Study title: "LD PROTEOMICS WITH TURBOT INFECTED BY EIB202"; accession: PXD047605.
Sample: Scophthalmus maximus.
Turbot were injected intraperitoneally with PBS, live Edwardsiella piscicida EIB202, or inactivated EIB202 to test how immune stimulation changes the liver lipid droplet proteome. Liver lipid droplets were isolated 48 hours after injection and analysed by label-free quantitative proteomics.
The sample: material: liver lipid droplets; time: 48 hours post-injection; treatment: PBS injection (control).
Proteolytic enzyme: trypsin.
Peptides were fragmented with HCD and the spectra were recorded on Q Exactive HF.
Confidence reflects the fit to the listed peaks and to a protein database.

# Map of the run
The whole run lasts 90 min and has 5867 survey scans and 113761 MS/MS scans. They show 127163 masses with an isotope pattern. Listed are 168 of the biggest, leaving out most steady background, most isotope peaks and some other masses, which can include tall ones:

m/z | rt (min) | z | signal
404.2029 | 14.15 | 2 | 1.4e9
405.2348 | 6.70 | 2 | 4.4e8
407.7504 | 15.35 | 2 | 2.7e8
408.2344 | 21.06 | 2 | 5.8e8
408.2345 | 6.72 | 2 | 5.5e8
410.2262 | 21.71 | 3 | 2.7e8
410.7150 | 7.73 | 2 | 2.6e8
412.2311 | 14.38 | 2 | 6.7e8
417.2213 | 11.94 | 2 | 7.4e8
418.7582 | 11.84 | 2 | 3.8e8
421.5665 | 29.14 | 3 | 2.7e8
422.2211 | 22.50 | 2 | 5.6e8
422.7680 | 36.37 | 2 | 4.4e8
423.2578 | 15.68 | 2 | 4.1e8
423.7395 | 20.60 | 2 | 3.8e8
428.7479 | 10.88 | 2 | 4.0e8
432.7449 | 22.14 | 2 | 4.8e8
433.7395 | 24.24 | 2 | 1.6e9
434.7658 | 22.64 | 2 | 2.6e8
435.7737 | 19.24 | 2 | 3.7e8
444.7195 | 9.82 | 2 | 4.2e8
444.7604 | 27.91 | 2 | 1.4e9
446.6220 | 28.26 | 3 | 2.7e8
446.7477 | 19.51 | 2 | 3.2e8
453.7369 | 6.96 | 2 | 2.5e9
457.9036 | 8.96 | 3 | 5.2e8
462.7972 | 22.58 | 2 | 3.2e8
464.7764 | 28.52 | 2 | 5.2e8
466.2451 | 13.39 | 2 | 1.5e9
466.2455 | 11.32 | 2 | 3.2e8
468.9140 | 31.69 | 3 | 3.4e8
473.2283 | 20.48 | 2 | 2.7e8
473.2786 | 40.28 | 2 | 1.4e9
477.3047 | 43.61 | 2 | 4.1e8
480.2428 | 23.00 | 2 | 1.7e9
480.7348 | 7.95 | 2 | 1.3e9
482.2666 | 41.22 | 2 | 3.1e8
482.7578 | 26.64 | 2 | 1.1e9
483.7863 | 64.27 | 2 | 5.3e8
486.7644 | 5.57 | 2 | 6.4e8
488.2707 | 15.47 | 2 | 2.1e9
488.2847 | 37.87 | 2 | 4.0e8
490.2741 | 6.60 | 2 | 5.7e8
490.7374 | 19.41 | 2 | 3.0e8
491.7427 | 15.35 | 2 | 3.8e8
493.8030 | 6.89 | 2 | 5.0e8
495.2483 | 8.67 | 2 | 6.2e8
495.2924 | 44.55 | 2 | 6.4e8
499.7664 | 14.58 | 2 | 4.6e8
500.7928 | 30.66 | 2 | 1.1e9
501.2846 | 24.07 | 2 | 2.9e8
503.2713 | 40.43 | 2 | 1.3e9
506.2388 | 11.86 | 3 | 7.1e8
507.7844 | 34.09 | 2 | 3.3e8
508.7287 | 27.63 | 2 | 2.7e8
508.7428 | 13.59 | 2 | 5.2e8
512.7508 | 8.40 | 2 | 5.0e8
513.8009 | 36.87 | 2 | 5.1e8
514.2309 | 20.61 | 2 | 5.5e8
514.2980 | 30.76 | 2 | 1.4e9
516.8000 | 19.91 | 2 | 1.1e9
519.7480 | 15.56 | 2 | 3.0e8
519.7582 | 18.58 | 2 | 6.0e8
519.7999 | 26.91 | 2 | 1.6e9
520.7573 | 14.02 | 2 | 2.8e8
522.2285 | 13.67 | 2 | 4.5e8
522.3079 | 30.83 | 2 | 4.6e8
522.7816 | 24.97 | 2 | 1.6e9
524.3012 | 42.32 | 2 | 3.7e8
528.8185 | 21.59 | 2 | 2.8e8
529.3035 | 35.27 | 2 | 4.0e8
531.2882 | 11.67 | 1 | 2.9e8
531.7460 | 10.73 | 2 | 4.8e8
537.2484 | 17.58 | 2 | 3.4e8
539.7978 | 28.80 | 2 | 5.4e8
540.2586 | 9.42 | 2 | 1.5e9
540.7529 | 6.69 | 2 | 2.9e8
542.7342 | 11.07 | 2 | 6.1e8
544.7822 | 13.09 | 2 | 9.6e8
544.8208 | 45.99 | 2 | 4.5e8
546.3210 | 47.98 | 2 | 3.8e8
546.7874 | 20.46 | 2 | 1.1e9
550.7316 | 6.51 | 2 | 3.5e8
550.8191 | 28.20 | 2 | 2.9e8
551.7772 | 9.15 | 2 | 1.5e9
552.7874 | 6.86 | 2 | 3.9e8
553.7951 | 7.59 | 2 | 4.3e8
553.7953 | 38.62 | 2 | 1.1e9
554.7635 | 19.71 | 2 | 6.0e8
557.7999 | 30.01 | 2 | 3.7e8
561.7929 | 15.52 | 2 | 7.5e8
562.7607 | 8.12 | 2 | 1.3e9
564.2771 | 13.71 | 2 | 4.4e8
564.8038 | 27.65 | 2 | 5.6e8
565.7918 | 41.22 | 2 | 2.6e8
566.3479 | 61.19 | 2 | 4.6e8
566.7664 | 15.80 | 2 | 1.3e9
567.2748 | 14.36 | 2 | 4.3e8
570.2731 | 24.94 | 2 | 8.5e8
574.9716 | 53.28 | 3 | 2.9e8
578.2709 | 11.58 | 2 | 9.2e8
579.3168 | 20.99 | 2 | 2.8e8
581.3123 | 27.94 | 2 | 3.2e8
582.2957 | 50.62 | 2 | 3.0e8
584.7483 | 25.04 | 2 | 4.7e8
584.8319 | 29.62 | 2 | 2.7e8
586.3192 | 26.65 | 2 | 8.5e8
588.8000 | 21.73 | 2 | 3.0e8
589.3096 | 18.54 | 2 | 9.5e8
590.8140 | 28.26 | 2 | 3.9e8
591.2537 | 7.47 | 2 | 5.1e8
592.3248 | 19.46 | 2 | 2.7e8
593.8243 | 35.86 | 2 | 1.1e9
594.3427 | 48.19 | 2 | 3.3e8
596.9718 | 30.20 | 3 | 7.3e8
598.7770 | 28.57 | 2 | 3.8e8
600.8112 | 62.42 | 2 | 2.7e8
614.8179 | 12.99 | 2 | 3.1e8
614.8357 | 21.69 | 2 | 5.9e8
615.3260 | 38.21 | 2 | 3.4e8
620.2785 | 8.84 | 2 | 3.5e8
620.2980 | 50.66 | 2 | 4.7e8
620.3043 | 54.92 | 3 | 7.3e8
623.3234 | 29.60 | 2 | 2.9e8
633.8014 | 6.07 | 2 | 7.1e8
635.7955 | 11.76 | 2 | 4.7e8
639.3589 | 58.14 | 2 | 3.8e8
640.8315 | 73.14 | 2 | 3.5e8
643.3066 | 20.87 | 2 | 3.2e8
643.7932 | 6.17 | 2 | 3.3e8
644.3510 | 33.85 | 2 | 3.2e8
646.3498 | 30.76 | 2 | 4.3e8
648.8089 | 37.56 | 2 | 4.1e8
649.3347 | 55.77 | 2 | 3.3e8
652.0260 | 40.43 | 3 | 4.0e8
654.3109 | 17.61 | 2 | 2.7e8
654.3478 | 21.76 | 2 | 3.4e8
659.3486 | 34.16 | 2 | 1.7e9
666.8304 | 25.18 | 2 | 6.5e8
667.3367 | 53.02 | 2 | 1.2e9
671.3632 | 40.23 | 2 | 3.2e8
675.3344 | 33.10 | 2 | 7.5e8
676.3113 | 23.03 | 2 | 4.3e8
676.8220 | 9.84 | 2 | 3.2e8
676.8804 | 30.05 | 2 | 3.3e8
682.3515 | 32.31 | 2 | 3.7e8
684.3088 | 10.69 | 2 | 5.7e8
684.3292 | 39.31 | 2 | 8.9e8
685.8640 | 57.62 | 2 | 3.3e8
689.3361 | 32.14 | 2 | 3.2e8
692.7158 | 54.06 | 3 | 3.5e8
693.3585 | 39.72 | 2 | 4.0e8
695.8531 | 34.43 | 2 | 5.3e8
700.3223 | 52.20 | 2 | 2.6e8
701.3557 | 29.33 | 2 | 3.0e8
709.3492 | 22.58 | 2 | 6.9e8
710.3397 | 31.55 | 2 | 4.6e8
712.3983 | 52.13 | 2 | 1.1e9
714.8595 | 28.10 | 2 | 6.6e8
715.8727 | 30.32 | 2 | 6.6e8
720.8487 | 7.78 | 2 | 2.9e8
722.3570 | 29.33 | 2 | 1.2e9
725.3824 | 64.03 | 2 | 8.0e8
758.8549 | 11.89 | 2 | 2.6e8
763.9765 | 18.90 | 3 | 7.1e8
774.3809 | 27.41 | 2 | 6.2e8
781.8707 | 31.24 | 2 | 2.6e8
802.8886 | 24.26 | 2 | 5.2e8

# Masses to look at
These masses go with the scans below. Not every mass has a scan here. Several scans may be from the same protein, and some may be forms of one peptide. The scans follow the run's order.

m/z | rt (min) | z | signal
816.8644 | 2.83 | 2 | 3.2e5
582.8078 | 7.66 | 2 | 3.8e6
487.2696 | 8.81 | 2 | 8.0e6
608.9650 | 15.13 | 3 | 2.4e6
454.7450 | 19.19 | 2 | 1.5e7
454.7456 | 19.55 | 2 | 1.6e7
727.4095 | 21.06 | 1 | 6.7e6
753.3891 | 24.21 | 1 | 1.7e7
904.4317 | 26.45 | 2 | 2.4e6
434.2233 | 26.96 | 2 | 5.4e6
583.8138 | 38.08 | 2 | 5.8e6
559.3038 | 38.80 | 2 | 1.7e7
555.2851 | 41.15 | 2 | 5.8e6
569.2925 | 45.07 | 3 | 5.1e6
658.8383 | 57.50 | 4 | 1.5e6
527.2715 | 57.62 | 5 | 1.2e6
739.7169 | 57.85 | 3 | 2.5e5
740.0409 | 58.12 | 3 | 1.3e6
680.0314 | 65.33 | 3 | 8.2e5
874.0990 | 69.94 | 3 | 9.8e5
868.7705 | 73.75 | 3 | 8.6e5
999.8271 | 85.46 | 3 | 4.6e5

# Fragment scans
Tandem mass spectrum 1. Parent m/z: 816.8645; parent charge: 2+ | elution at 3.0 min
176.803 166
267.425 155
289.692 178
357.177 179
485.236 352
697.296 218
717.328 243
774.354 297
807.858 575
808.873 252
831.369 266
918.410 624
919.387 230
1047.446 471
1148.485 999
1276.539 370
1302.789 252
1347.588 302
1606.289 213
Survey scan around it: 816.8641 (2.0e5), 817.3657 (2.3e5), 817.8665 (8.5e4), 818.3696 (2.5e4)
Identified fragments:
- 357.18: b4
- 485.24: b5
- 717.33: y11
- 774.35: y12
- 807.86: prec-H2O++
- 831.37: y13
- 918.41: y14
- 1047.45: y15
- 1148.49: y16
- 1276.54: y17
- 1347.59: y18
Rank 1: PSTAQTESGGGGGGGGGGGGK, probability 90%

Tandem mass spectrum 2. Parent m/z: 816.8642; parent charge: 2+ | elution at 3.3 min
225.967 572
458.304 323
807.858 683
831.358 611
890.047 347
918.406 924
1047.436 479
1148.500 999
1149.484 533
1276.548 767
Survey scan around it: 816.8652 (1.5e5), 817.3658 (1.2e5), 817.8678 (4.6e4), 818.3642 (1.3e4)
Same precursor as scan 1 and at about the same time. Shared peaks include scan 1's y13, y14, y15, y16 and y17.
Identified fragments:
- 807.86: prec-H2O++
- 831.36: y13
- 918.41: y14
- 1047.44: y15
- 1148.50: y16
- 1276.55: y17
Rank 1: PSTAQTESGGGGGGGGGGGGK, probability 90%

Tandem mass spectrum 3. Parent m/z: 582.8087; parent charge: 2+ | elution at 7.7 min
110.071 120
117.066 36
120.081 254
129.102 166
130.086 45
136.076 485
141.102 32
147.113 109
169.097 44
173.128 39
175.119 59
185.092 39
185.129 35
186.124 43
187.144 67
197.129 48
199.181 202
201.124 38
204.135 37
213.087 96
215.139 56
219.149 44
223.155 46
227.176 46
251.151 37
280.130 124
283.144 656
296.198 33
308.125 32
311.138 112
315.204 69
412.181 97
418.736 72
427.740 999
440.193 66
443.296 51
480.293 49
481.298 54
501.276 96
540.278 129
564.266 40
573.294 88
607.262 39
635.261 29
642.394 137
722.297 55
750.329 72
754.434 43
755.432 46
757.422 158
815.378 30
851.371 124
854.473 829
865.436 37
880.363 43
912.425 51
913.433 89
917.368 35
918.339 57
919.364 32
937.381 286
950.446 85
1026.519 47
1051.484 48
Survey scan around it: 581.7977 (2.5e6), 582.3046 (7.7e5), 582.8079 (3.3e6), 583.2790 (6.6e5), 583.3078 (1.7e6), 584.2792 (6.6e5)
Identified fragments:
- 120.08: Imm-F
- 129.10: y1-H2O
- 130.09: y1-NH3
- 136.08: Imm-Y
- 141.10: PA-CO internal
- 147.11: y1
- 169.10: PA internal
- 185.09: PD-CO internal
- 201.12: y2-NH3
- 213.09: PD internal
- 283.14: a2
- 311.14: b2
- 315.20: y3
- 412.18: PDAQ internal
- 418.74: y8-H2O++
- 427.74: y8++
- 443.30: y4
- 501.28: y9++
- 540.28: PDAQK internal
- 642.39: y6
- 757.42: y7
- 854.47: y8
Rank 1: YFPDAQKPAK, probability 99%

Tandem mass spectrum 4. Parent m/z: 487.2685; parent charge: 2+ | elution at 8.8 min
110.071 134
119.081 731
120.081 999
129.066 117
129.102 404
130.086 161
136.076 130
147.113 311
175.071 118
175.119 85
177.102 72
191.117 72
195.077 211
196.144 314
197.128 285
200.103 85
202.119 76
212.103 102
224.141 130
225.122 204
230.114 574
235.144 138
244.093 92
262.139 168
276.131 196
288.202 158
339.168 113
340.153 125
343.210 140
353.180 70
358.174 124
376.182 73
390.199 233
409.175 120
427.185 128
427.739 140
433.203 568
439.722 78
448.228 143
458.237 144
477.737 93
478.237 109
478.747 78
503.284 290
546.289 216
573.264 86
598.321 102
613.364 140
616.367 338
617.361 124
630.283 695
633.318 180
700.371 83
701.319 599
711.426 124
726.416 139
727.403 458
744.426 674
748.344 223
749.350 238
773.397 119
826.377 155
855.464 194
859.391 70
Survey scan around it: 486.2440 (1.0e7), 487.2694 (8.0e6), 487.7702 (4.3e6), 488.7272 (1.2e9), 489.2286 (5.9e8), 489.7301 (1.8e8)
Identified fragments:
- 129.10: y1-H2O
- 130.09: y1-NH3
- 147.11: y1
- 202.12: a2
- 212.10: b2-H2O
- 230.11: b2
- 358.17: b3
- 390.20: y3
- 427.74: y7-H2O++
- 503.28: y4
- 616.37: y5
- 726.42: y6-H2O
- 727.40: y6-NH3
- 744.43: y6
- 855.46: y7-NH3
Rank 1: TQQLLNEK, probability 99%

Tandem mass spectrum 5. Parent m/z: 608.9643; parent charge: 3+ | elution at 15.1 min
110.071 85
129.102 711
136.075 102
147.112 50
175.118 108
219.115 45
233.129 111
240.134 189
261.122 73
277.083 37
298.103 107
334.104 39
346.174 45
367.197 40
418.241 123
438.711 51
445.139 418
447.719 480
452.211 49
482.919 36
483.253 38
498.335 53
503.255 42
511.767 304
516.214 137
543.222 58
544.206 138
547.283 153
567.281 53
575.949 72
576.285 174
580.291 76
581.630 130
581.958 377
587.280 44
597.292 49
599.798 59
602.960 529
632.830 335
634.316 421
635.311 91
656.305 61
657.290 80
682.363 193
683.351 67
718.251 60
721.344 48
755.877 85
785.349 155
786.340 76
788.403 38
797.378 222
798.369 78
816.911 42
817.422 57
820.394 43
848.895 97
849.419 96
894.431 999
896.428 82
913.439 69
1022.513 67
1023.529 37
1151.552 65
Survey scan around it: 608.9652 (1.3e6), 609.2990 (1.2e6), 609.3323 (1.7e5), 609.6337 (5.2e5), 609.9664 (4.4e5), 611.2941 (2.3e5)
Identified fragments:
- 136.08: Imm-Y
- 175.12: y1
- 233.13: PY-CO internal
- 261.12: PY internal
- 277.08: EM(ox) internal
- 298.10: b3-NH3
- 334.10: GEM(ox) internal
- 418.24: y4
- 438.71: y8-H2O++
- 445.14: b4-NH3
- 447.72: y8++
- 503.26: y9-NH3++
- 511.77: y9++
- 543.22: b5-H2O
- 544.21: b5-NH3
- 547.28: y5
- 567.28: y10-H2O++
- 576.29: y10++
- 587.28: b10-H2O++
- 602.96: prec-H2O+++
- 632.83: y11++
- 634.32: y6
- 656.31: b6-H2O
- 657.29: b6-NH3
- 682.36: y12++
- 755.88: y13++
- 785.35: b7-H2O
- 786.34: b7-NH3
- 788.40: y14-CH4SO++
- 797.38: y7
- 820.39: y14++
- 894.43: y8
- 913.44: b8-H2O
Rank 1: QGEM(ox)VLEKPYSEATAR, probability 99%

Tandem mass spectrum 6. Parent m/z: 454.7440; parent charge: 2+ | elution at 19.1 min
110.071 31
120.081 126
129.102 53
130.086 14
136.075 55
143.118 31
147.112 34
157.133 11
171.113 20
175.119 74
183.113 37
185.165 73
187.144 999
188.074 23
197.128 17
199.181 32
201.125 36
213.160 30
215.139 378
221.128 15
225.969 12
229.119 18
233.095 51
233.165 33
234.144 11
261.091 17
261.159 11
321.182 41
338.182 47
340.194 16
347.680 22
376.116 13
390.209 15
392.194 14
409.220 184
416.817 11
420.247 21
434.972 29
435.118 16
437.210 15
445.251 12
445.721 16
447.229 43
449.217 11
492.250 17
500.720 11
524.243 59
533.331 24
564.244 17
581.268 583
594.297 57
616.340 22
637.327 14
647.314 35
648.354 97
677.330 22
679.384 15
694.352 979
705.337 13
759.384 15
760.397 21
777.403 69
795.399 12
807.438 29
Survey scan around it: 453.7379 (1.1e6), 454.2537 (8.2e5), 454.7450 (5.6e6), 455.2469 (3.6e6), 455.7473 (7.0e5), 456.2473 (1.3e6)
Identified fragments:
- 136.08: Imm-Y
- 143.12: IG-CO internal
- 171.11: IG internal
- 175.12: y1
- 187.14: a2
- 197.13: b2-H2O
- 215.14: b2
- 338.18: y2
- 347.68: y6++
- 392.19: y3-NH3
- 409.22: y3
- 524.24: y4
- 564.24: y5-NH3
- 581.27: y5
- 677.33: y6-NH3
- 694.35: y6
- 807.44: y7
Rank 1: TLIGDAYR, probability 99%

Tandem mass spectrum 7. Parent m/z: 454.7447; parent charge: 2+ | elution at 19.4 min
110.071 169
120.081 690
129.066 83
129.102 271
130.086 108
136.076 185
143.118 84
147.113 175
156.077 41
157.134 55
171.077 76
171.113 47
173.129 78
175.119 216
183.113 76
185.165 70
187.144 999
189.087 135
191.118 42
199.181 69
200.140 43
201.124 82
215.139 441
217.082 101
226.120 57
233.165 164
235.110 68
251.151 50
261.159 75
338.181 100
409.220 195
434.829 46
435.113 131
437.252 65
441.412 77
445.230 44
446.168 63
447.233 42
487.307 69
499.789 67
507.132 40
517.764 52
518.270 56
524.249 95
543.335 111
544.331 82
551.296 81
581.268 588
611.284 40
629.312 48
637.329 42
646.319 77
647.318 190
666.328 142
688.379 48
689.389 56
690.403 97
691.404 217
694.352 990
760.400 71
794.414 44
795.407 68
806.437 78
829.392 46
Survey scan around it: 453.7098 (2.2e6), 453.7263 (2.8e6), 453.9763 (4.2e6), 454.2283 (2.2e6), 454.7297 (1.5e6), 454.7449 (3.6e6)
The same precursor as scan 6 and at about the same time. Shared peaks include scan 6's b2, y1, y2, y3, y4, y5 and y6.
Identified fragments:
- 136.08: Imm-Y
- 143.12: IG-CO internal
- 171.11: IG internal
- 175.12: y1
- 187.14: a2
- 215.14: b2
- 235.11: AY internal
- 338.18: y2
- 409.22: y3
- 524.25: y4
- 581.27: y5
- 694.35: y6
Rank 1: TLIGDAYR, probability 95%

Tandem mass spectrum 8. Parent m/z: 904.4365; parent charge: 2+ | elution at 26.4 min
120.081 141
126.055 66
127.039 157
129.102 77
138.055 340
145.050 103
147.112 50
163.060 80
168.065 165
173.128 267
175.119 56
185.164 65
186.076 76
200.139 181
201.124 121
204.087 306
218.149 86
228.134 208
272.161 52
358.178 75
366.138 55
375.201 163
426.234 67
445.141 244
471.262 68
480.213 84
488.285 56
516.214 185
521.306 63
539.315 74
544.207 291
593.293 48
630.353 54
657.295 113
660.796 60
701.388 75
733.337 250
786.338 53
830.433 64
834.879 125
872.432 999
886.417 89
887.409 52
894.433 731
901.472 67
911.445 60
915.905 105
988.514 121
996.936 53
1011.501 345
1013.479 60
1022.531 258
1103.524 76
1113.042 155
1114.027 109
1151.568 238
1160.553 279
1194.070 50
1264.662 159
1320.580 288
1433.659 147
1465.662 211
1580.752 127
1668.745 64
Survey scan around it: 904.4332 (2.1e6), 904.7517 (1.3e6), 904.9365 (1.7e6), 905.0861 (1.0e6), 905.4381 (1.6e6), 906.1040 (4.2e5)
Identified fragments:
- 175.12: y1
- 445.14: b4
- 480.21: b5-CH4SO
- 516.21: a5
- 544.21: b5
- 593.29: b6-CH4SO
- 657.30: b6
- 786.34: b7
- 872.43: prec-CH4SO++
- 894.43: y8
- 1011.50: b9
- 1022.53: y9
- 1151.57: y10
- 1264.66: y11
Rank 1: (pyro)-QGEM(ox)VLEKPYSEATAR, probability 90%

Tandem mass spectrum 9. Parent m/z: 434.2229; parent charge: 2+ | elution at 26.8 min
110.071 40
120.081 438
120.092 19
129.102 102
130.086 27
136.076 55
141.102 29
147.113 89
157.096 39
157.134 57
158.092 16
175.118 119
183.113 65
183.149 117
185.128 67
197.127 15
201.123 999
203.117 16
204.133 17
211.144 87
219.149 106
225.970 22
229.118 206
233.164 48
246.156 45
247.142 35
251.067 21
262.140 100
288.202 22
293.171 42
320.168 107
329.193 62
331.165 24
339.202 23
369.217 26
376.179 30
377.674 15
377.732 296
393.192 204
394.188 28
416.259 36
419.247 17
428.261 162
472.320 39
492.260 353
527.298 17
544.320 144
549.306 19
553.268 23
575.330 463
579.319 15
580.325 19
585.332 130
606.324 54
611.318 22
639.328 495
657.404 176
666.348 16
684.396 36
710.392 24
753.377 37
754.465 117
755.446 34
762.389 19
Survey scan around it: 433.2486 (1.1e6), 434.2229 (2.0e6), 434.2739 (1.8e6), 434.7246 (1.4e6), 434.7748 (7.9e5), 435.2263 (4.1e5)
Identified fragments:
- 120.08: Imm-F
- 158.09: y1-NH3
- 175.12: y1
- 201.12: a2
- 219.15: FV-CO internal
- 229.12: b2
- 246.16: y2
- 247.14: FV internal
- 320.17: y5++
- 329.19: y3-CH4SO
- 393.19: y3
- 428.26: y4-CH4SO
- 492.26: y4
- 575.33: y5-CH4SO
- 639.33: y5
Rank 1: DLFVM(ox)AR, probability 80% / anything else, probability 20%

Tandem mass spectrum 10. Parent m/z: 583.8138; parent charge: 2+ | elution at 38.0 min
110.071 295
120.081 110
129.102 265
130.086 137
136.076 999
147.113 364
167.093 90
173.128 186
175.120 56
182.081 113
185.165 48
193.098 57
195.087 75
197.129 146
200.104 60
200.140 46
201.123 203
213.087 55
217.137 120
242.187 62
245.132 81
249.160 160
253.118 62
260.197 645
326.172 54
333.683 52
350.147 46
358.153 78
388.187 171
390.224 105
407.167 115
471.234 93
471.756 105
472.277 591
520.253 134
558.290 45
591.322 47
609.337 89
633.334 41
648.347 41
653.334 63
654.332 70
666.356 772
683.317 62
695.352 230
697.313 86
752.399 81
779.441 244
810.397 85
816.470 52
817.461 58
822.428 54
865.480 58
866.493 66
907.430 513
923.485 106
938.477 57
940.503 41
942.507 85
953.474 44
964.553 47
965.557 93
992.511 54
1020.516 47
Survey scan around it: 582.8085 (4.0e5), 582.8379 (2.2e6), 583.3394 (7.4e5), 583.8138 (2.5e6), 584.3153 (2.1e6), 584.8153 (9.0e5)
Identified fragments:
- 110.07: Imm-H
- 129.10: y1-H2O
- 130.09: y1-NH3
- 136.08: Imm-Y
- 147.11: y1
- 167.09: GH-CO internal
- 195.09: GH internal
- 197.13: a2
- 213.09: PD internal
- 242.19: y2-H2O
- 260.20: y2
- 326.17: PDI internal
- 333.68: y6++
- 350.15: HPD internal
- 388.19: b3
- 390.22: y7++
- 407.17: GHPD internal
- 471.23: YIGH internal
- 471.76: y8++
- 472.28: y4
- 558.29: b5
- 591.32: y5-H2O
- 609.34: y5
- 648.35: y6-H2O
- 666.36: y6
- 695.35: b6
- 779.44: y7
- 907.43: b8
- 942.51: y8
- 1020.52: b9
Rank 1: (pyro)-QIYIGHPDIK, probability 99%

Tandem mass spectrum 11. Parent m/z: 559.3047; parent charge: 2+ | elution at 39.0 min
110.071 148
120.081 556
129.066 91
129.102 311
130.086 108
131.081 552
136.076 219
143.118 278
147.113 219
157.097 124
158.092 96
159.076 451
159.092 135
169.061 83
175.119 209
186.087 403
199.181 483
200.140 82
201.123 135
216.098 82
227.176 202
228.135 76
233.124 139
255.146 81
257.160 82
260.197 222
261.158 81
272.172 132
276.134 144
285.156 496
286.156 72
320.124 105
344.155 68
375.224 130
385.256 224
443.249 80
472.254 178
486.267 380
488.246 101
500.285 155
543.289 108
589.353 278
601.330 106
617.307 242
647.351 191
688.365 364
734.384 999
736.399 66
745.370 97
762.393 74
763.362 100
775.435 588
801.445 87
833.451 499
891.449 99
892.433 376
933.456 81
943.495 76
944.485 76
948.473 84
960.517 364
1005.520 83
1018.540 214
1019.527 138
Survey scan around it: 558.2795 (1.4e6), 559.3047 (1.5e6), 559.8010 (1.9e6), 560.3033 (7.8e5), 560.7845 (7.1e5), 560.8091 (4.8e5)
Identified fragments:
- 120.08: Imm-F
- 129.10: a2
- 157.10: b2
- 158.09: y1-NH3
- 175.12: y1
- 255.15: y2-NH3
- 257.16: a3
- 272.17: y2
- 285.16: b3
- 385.26: y3
- 472.25: y8-H2O++
- 500.29: y4
- 647.35: y5
- 734.38: y6
- 833.45: y7
- 943.50: b9
- 944.49: y8-NH3
- 1018.54: y9
Rank 1: VGQVSFDLPR, probability 99%
Likely also present: LIFQMPQNK, charge 2, m/z 559.80; its peaks: y1 147.11, b2 227.18, y2 261.16, y4 486.27, y5 617.31, y6 745.37, y7 892.43, y8 1005.52

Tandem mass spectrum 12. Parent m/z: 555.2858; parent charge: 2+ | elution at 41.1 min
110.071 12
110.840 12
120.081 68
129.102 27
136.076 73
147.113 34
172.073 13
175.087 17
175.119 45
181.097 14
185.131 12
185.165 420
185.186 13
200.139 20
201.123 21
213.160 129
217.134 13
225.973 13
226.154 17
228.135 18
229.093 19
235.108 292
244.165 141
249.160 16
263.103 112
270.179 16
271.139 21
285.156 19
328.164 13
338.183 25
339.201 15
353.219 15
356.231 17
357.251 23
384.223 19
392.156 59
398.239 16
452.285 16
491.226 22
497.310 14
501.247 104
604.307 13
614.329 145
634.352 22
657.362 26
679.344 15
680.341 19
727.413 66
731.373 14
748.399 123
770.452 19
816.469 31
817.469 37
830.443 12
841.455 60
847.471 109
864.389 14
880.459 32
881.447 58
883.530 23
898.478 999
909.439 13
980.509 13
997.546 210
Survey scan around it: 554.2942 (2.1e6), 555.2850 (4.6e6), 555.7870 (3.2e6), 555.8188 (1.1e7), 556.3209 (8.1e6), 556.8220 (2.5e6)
Identified fragments:
- 120.08: Imm-F
- 129.10: y1-H2O
- 136.08: Imm-Y
- 147.11: y1
- 226.15: y2-H2O
- 235.11: a2
- 244.17: y2
- 263.10: b2
- 328.16: VNN internal
- 357.25: y3
- 392.16: NNY internal
- 491.23: VNNY internal
- 634.35: y5
- 731.37: y6-NH3
- 748.40: y6
- 830.44: y7-NH3
- 847.47: y7
Rank 1: DFVNNYLPK, probability 99%
Likely also present: IVGNLLYYR, charge 2, m/z 555.82; its peaks: y1 175.12, b2 213.16, b3 270.18, y2 338.18, b4 384.22, b5 497.31, y3 501.25, y4 614.33, y5 727.41, y6 841.46, y7 898.48, y8 997.55

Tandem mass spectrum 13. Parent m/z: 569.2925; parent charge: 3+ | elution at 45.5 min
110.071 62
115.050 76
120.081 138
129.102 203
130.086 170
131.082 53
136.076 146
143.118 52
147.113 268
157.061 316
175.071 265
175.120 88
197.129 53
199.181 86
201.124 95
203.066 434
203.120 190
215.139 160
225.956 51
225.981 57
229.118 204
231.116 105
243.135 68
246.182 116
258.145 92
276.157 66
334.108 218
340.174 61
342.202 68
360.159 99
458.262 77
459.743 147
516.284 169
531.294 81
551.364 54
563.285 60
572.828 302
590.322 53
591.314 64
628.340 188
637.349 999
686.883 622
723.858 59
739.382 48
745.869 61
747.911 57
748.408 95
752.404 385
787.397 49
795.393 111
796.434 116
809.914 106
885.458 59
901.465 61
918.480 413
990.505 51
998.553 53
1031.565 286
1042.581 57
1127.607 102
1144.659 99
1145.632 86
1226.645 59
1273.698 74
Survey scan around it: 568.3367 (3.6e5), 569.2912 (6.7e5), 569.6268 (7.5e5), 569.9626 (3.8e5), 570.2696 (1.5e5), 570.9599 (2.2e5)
Identified fragments:
- 120.08: Imm-F
- 129.10: y1-H2O
- 130.09: y1-NH3
- 147.11: y1
- 175.07: a2
- 201.12: VE-CO internal
- 203.07: b2
- 203.12: MV-CO internal
- 215.14: EL-CO internal
- 229.12: VE internal
- 231.12: MV internal
- 243.14: EL internal
- 258.15: y2-H2O
- 276.16: y2
- 334.11: b3
- 342.20: VEL internal
- 360.16: MVE internal
- 459.74: y8++
- 516.28: y9++
- 563.29: prec-H2O+++
- 572.83: y10++
- 591.31: y5
- 628.34: y11-H2O++
- 637.35: y11++
- 686.88: y12++
- 752.40: y13++
- 809.91: y14++
- 918.48: y8
- 1031.57: y9
- 1144.66: y10
- 1273.70: y11
Rank 1: SDMVELLGNRPFAEK, probability 99%

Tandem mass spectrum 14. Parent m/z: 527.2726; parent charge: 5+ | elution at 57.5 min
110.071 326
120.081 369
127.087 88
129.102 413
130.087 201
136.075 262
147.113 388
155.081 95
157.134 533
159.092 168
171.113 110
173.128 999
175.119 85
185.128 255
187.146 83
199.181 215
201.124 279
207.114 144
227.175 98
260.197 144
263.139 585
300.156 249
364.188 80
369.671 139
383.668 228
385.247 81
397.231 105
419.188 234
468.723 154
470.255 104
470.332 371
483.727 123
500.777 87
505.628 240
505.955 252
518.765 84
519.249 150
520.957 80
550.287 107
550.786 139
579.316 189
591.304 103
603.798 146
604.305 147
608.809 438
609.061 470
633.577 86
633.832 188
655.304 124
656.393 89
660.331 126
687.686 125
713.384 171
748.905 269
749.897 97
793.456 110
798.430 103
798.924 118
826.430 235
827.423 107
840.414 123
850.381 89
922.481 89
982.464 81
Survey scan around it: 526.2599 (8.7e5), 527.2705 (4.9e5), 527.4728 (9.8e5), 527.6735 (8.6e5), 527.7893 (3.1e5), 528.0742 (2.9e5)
Identified fragments:
- 110.07: Imm-H
- 120.08: Imm-F
- 129.10: y1-H2O
- 130.09: y1-NH3
- 136.08: Imm-Y
- 147.11: y1
- 159.09: Imm-W
- 171.11: VA internal
- 173.13: a2
- 187.15: y3++
- 199.18: LL-CO internal
- 201.12: b2
- 227.18: LL internal
- 260.20: y2
- 397.23: y7++
- 470.33: y4
- 483.73: b9++
- 519.25: b10++
- 604.31: b12++
- 656.39: y6
- 687.69: y19+++
- 713.38: y12++
- 748.91: y13++
- 793.46: y7
- 798.43: y14++
- 922.48: y8
Rank 1: TVAYHEAGHAVAGWFLEHADPLLK, probability 99%

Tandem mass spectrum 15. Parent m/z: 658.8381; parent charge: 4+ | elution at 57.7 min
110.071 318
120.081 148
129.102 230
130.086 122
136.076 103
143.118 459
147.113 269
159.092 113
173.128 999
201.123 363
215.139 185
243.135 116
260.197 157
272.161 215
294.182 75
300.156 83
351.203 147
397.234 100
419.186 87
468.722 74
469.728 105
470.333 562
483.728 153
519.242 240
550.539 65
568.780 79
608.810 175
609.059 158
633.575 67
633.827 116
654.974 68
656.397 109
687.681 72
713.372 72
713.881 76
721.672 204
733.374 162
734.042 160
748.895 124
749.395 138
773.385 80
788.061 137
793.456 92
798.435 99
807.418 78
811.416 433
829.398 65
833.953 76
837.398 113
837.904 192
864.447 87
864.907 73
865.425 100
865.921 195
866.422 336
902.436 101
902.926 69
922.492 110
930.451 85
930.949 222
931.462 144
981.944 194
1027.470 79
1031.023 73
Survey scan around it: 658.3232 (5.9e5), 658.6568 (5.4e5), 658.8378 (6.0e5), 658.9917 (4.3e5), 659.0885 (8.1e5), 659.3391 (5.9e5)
Same neutral mass as scan 14, in a different charge state and at about the same time. The peaks in common include that scan's y6, y7, y7++, y8, y12++, y13++, y14++ and y19+++.
Identified fragments:
- 110.07: Imm-H
- 120.08: Imm-F
- 129.10: y1-H2O
- 130.09: y1-NH3
- 136.08: Imm-Y
- 147.11: y1
- 159.09: Imm-W
- 173.13: a2
- 201.12: b2
- 215.14: LE-CO internal
- 243.14: LE internal
- 260.20: y2
- 272.16: b3
- 397.23: y7++
- 470.33: y4
- 483.73: b9++
- 519.24: b10++
- 568.78: b11++
- 608.81: y22++++
- 609.06: y22++++ M+1
- 633.58: y23++++
- 633.83: y23++++ M+1
- 656.40: y6
- 687.68: y19+++
- 713.37: y12++
- 713.88: y12++ M+1
- 721.67: b20+++
- 733.37: y20+++
- 748.90: y13++
- 749.40: y13++ M+1
- 793.46: y7
- 798.44: y14++
- 811.42: y22+++
- 829.40: b8
- 833.95: y15++
- 922.49: y8
- 1031.02: y19++
Rank 1: TVAYHEAGHAVAGWFLEHADPLLK, probability 99%

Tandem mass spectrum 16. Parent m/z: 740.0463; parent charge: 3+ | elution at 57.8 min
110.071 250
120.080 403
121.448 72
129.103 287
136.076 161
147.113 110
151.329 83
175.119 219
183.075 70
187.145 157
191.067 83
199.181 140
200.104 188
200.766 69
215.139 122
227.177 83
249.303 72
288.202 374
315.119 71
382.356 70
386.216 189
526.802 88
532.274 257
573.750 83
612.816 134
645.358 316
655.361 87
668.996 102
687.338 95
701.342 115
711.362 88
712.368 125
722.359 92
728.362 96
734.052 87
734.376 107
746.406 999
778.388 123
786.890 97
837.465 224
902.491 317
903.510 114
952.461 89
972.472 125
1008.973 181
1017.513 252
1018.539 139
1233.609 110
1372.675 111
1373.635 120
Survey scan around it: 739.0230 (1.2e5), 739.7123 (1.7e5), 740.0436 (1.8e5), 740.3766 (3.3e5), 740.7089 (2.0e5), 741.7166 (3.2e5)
Identified fragments:
- 110.07: Imm-H
- 120.08: Imm-F
- 175.12: y1
- 187.15: TL-CO internal
- 199.18: a2
- 215.14: TL internal
- 227.18: b2
- 288.20: y2
- 532.27: y4
- 645.36: y5
- 746.41: y6
- 786.89: b15++
- 837.47: b8
- 902.49: y8
- 1017.51: y9
- 1233.61: y11
- 1372.68: b13
Rank 1: ILVM(ox)HGGLFSEDGVTLEDLR picked at isotope +1, probability 98%

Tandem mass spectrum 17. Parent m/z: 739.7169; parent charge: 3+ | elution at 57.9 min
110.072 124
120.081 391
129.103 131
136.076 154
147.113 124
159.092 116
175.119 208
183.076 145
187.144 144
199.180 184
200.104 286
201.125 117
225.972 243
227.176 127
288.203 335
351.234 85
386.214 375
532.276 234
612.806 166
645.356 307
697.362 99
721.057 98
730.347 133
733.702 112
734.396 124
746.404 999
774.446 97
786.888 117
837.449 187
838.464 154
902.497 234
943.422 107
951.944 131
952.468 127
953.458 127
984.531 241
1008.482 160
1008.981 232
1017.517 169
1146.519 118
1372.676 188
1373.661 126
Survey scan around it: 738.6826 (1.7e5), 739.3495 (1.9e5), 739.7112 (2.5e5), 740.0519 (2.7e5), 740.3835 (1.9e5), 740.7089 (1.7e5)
Identified fragments:
- 110.07: Imm-H
- 120.08: Imm-F
- 175.12: y1
- 199.18: a2
- 201.13: VT internal
- 227.18: b2
- 288.20: y2
- 532.28: y4
- 645.36: y5
- 733.70: prec-H2O+++
- 746.40: y6
- 786.89: b15++
- 837.45: b8
- 902.50: y8
- 984.53: b9
- 1017.52: y9
- 1372.68: b13
Rank 1: ILVM(ox)HGGLFSEDGVTLEDLR, probability 90%

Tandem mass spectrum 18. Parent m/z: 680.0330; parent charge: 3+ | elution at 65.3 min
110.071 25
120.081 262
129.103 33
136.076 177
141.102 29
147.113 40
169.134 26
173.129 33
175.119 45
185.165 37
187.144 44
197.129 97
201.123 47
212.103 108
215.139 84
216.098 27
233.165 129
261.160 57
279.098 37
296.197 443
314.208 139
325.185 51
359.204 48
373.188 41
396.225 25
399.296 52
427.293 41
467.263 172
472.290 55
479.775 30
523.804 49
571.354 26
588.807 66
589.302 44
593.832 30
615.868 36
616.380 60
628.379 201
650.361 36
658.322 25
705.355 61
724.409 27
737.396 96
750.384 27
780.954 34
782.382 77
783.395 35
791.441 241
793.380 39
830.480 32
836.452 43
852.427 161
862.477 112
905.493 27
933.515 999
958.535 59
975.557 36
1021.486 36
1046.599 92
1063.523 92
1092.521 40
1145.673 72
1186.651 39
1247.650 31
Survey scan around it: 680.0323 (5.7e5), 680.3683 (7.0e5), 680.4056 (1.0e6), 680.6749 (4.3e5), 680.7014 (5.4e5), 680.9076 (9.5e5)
Identified fragments: no ion series assigned
Rank 1: unidentified
Part of the spectrum fits: LTVLPVSFSQLR, charge 2, m/z 680.40; its peaks: y1 175.12, b2 215.14, b3 314.21, b4 427.29, y5 650.36, y6 737.40, y8 933.52, y9 1046.60, y10 1145.67

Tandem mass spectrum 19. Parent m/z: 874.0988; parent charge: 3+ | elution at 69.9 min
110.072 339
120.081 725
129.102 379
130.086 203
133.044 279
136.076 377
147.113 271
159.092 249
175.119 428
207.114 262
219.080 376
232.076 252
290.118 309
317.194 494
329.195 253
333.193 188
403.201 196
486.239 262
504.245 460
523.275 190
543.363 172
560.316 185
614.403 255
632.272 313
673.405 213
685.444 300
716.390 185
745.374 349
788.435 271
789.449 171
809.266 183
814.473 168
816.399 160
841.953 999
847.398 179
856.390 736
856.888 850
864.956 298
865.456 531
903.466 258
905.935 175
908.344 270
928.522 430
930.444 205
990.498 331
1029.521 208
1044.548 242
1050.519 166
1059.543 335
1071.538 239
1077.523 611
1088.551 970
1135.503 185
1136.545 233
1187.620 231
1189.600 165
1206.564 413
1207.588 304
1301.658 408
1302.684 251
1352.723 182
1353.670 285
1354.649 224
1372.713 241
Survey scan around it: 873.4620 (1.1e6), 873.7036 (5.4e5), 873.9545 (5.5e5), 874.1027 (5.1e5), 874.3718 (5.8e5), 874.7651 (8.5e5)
Identified fragments:
- 120.08: Imm-F
- 133.04: Imm-C(cam)
- 175.12: y1
- 219.08: b2
- 290.12: b3
- 317.19: y3
- 403.20: b4
- 486.24: b5-H2O
- 504.25: b5
- 543.36: y5
- 614.40: y6
- 685.44: y7
- 814.47: y8
- 928.52: y9
- 1050.52: y21-NH3++
- 1071.54: y10-NH3
- 1088.55: y10
- 1135.50: b12
- 1187.62: y11
- 1301.66: y12
- 1372.71: y13
Rank 1: M(ox)AALTPGFSGADIANVC(cam)NEAALIAAR, probability 99%
Likely also present: AC(cam)MEEGMVPTC(cam)FESSDDLGGLWK, charge 3, m/z 873.70; its peaks: y1 147.11, b2 232.08, y2 333.19, y5 560.32, y6 673.41, y7 788.44, b7 809.27, y10 1077.52, y11 1206.56

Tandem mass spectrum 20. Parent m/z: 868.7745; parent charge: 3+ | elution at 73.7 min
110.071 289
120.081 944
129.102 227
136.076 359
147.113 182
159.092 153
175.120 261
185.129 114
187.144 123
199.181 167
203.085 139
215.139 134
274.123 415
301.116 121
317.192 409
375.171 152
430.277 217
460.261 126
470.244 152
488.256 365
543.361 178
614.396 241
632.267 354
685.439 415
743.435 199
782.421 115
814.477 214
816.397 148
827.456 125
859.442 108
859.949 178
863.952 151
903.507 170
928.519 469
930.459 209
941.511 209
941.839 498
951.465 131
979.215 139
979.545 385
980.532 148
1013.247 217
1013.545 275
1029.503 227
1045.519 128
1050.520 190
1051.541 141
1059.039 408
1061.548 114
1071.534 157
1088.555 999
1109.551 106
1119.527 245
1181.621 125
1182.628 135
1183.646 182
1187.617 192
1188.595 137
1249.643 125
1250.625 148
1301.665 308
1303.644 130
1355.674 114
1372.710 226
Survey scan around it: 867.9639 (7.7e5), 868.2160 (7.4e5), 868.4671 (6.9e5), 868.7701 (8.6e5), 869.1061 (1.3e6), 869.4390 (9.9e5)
Relative to scan 19, this peptide measures about 15.97 Da lighter. The peaks in common include scan 19's y6, y7, y8, y9, y10, y11, y12 and y13. Shifted by that mass: scan 19's b12 to 1119.53.
Identified fragments:
- 120.08: Imm-F
- 175.12: y1
- 185.13: AL internal
- 187.14: LT-CO internal
- 203.09: b2
- 215.14: LT internal
- 274.12: b3
- 317.19: y3
- 430.28: y4
- 460.26: a5
- 470.24: b5-H2O
- 488.26: b5
- 543.36: y5
- 614.40: y6
- 685.44: y7
- 814.48: y8
- 928.52: y9
- 1050.52: y21-NH3++
- 1059.04: y21++
- 1071.53: y10-NH3
- 1088.56: y10
- 1109.55: y22++
- 1119.53: b12
- 1187.62: y11
- 1301.67: y12
- 1303.64: b14
- 1355.67: y13-NH3
- 1372.71: y13
Rank 1: MAALTPGFSGADIANVC(cam)NEAALIAAR, probability 90%

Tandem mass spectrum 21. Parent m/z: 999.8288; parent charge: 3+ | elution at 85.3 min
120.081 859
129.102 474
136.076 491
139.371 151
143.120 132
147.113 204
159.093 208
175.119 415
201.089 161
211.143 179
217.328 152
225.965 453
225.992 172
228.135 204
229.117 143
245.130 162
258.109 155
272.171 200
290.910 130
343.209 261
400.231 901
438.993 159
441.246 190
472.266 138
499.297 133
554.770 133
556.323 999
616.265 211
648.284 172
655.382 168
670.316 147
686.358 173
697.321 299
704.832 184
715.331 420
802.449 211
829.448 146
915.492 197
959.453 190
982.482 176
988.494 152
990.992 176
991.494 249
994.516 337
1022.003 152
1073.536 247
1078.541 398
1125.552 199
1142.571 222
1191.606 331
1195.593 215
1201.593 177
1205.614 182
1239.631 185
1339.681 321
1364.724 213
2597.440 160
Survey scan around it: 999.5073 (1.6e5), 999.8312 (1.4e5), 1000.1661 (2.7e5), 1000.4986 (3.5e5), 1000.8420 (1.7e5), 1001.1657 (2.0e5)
Identified fragments:
- 120.08: Imm-F
- 175.12: y1
- 258.11: AGE internal
- 343.21: y3
- 400.23: y4
- 499.30: y5
- 556.32: y6
- 616.27: b7
- 655.38: y7
- 697.32: b8-H2O
- 715.33: b8
- 802.45: y8
- 959.45: b10
- 1078.54: y10
- 1191.61: y11
Rank 1: ATAGEADVPFITVNGSEFLEM(ox)FVGVGPAR, probability 90%

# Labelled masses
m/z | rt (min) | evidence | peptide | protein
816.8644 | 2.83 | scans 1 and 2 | PSTAQTESGGGGGGGGGGGGK | afg3l2
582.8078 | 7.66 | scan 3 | YFPDAQKPAK | afg3l2
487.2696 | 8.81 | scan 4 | TQQLLNEK | afg3l2
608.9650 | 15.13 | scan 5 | QGEM(ox)VLEKPYSEATAR | afg3l2
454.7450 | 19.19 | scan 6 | TLIGDAYR | afg3l2
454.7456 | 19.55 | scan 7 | TLIGDAYR | afg3l2
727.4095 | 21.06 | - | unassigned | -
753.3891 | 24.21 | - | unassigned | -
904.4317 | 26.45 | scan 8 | (pyro)-QGEM(ox)VLEKPYSEATAR | afg3l2
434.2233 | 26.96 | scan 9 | DLFVM(ox)AR (uncertain) | afg3l2, if the peptide is right
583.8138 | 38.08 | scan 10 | (pyro)-QIYIGHPDIK | afg3l2
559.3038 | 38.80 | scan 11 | VGQVSFDLPR | afg3l2
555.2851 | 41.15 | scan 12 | DFVNNYLPK | afg3l2
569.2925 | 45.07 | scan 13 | SDMVELLGNRPFAEK | afg3l2
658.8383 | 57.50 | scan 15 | TVAYHEAGHAVAGWFLEHADPLLK | afg3l2
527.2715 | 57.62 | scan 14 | TVAYHEAGHAVAGWFLEHADPLLK | afg3l2
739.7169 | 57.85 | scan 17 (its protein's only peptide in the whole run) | ILVM(ox)HGGLFSEDGVTLEDLR | ppp5c (rests on one peptide)
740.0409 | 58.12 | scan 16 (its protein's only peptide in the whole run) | ILVM(ox)HGGLFSEDGVTLEDLR picked at isotope +1 | ppp5c (rests on one peptide)
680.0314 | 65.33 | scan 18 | unassigned | -
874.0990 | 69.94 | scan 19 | M(ox)AALTPGFSGADIANVC(cam)NEAALIAAR | afg3l2
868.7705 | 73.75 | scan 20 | MAALTPGFSGADIANVC(cam)NEAALIAAR | afg3l2
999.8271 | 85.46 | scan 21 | ATAGEADVPFITVNGSEFLEM(ox)FVGVGPAR | afg3l2

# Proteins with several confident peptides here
- Scans 1, 2, 3, 4, 5, 6, 7, 8, 10, 11, 12, 13, 14, 15, 19, 20 and 21: 12 peptides of AAA+ ATPase domain-containing protein (afg3l2, A0A8D3CUM0). These scans cover residues 52-61, 74-94, 151-159, 333-361, 445-454, 482-507, 543-566, 643-668, 676-683, 685-692 and 712-726 of its 781 residues. Scan 9 may belong here too.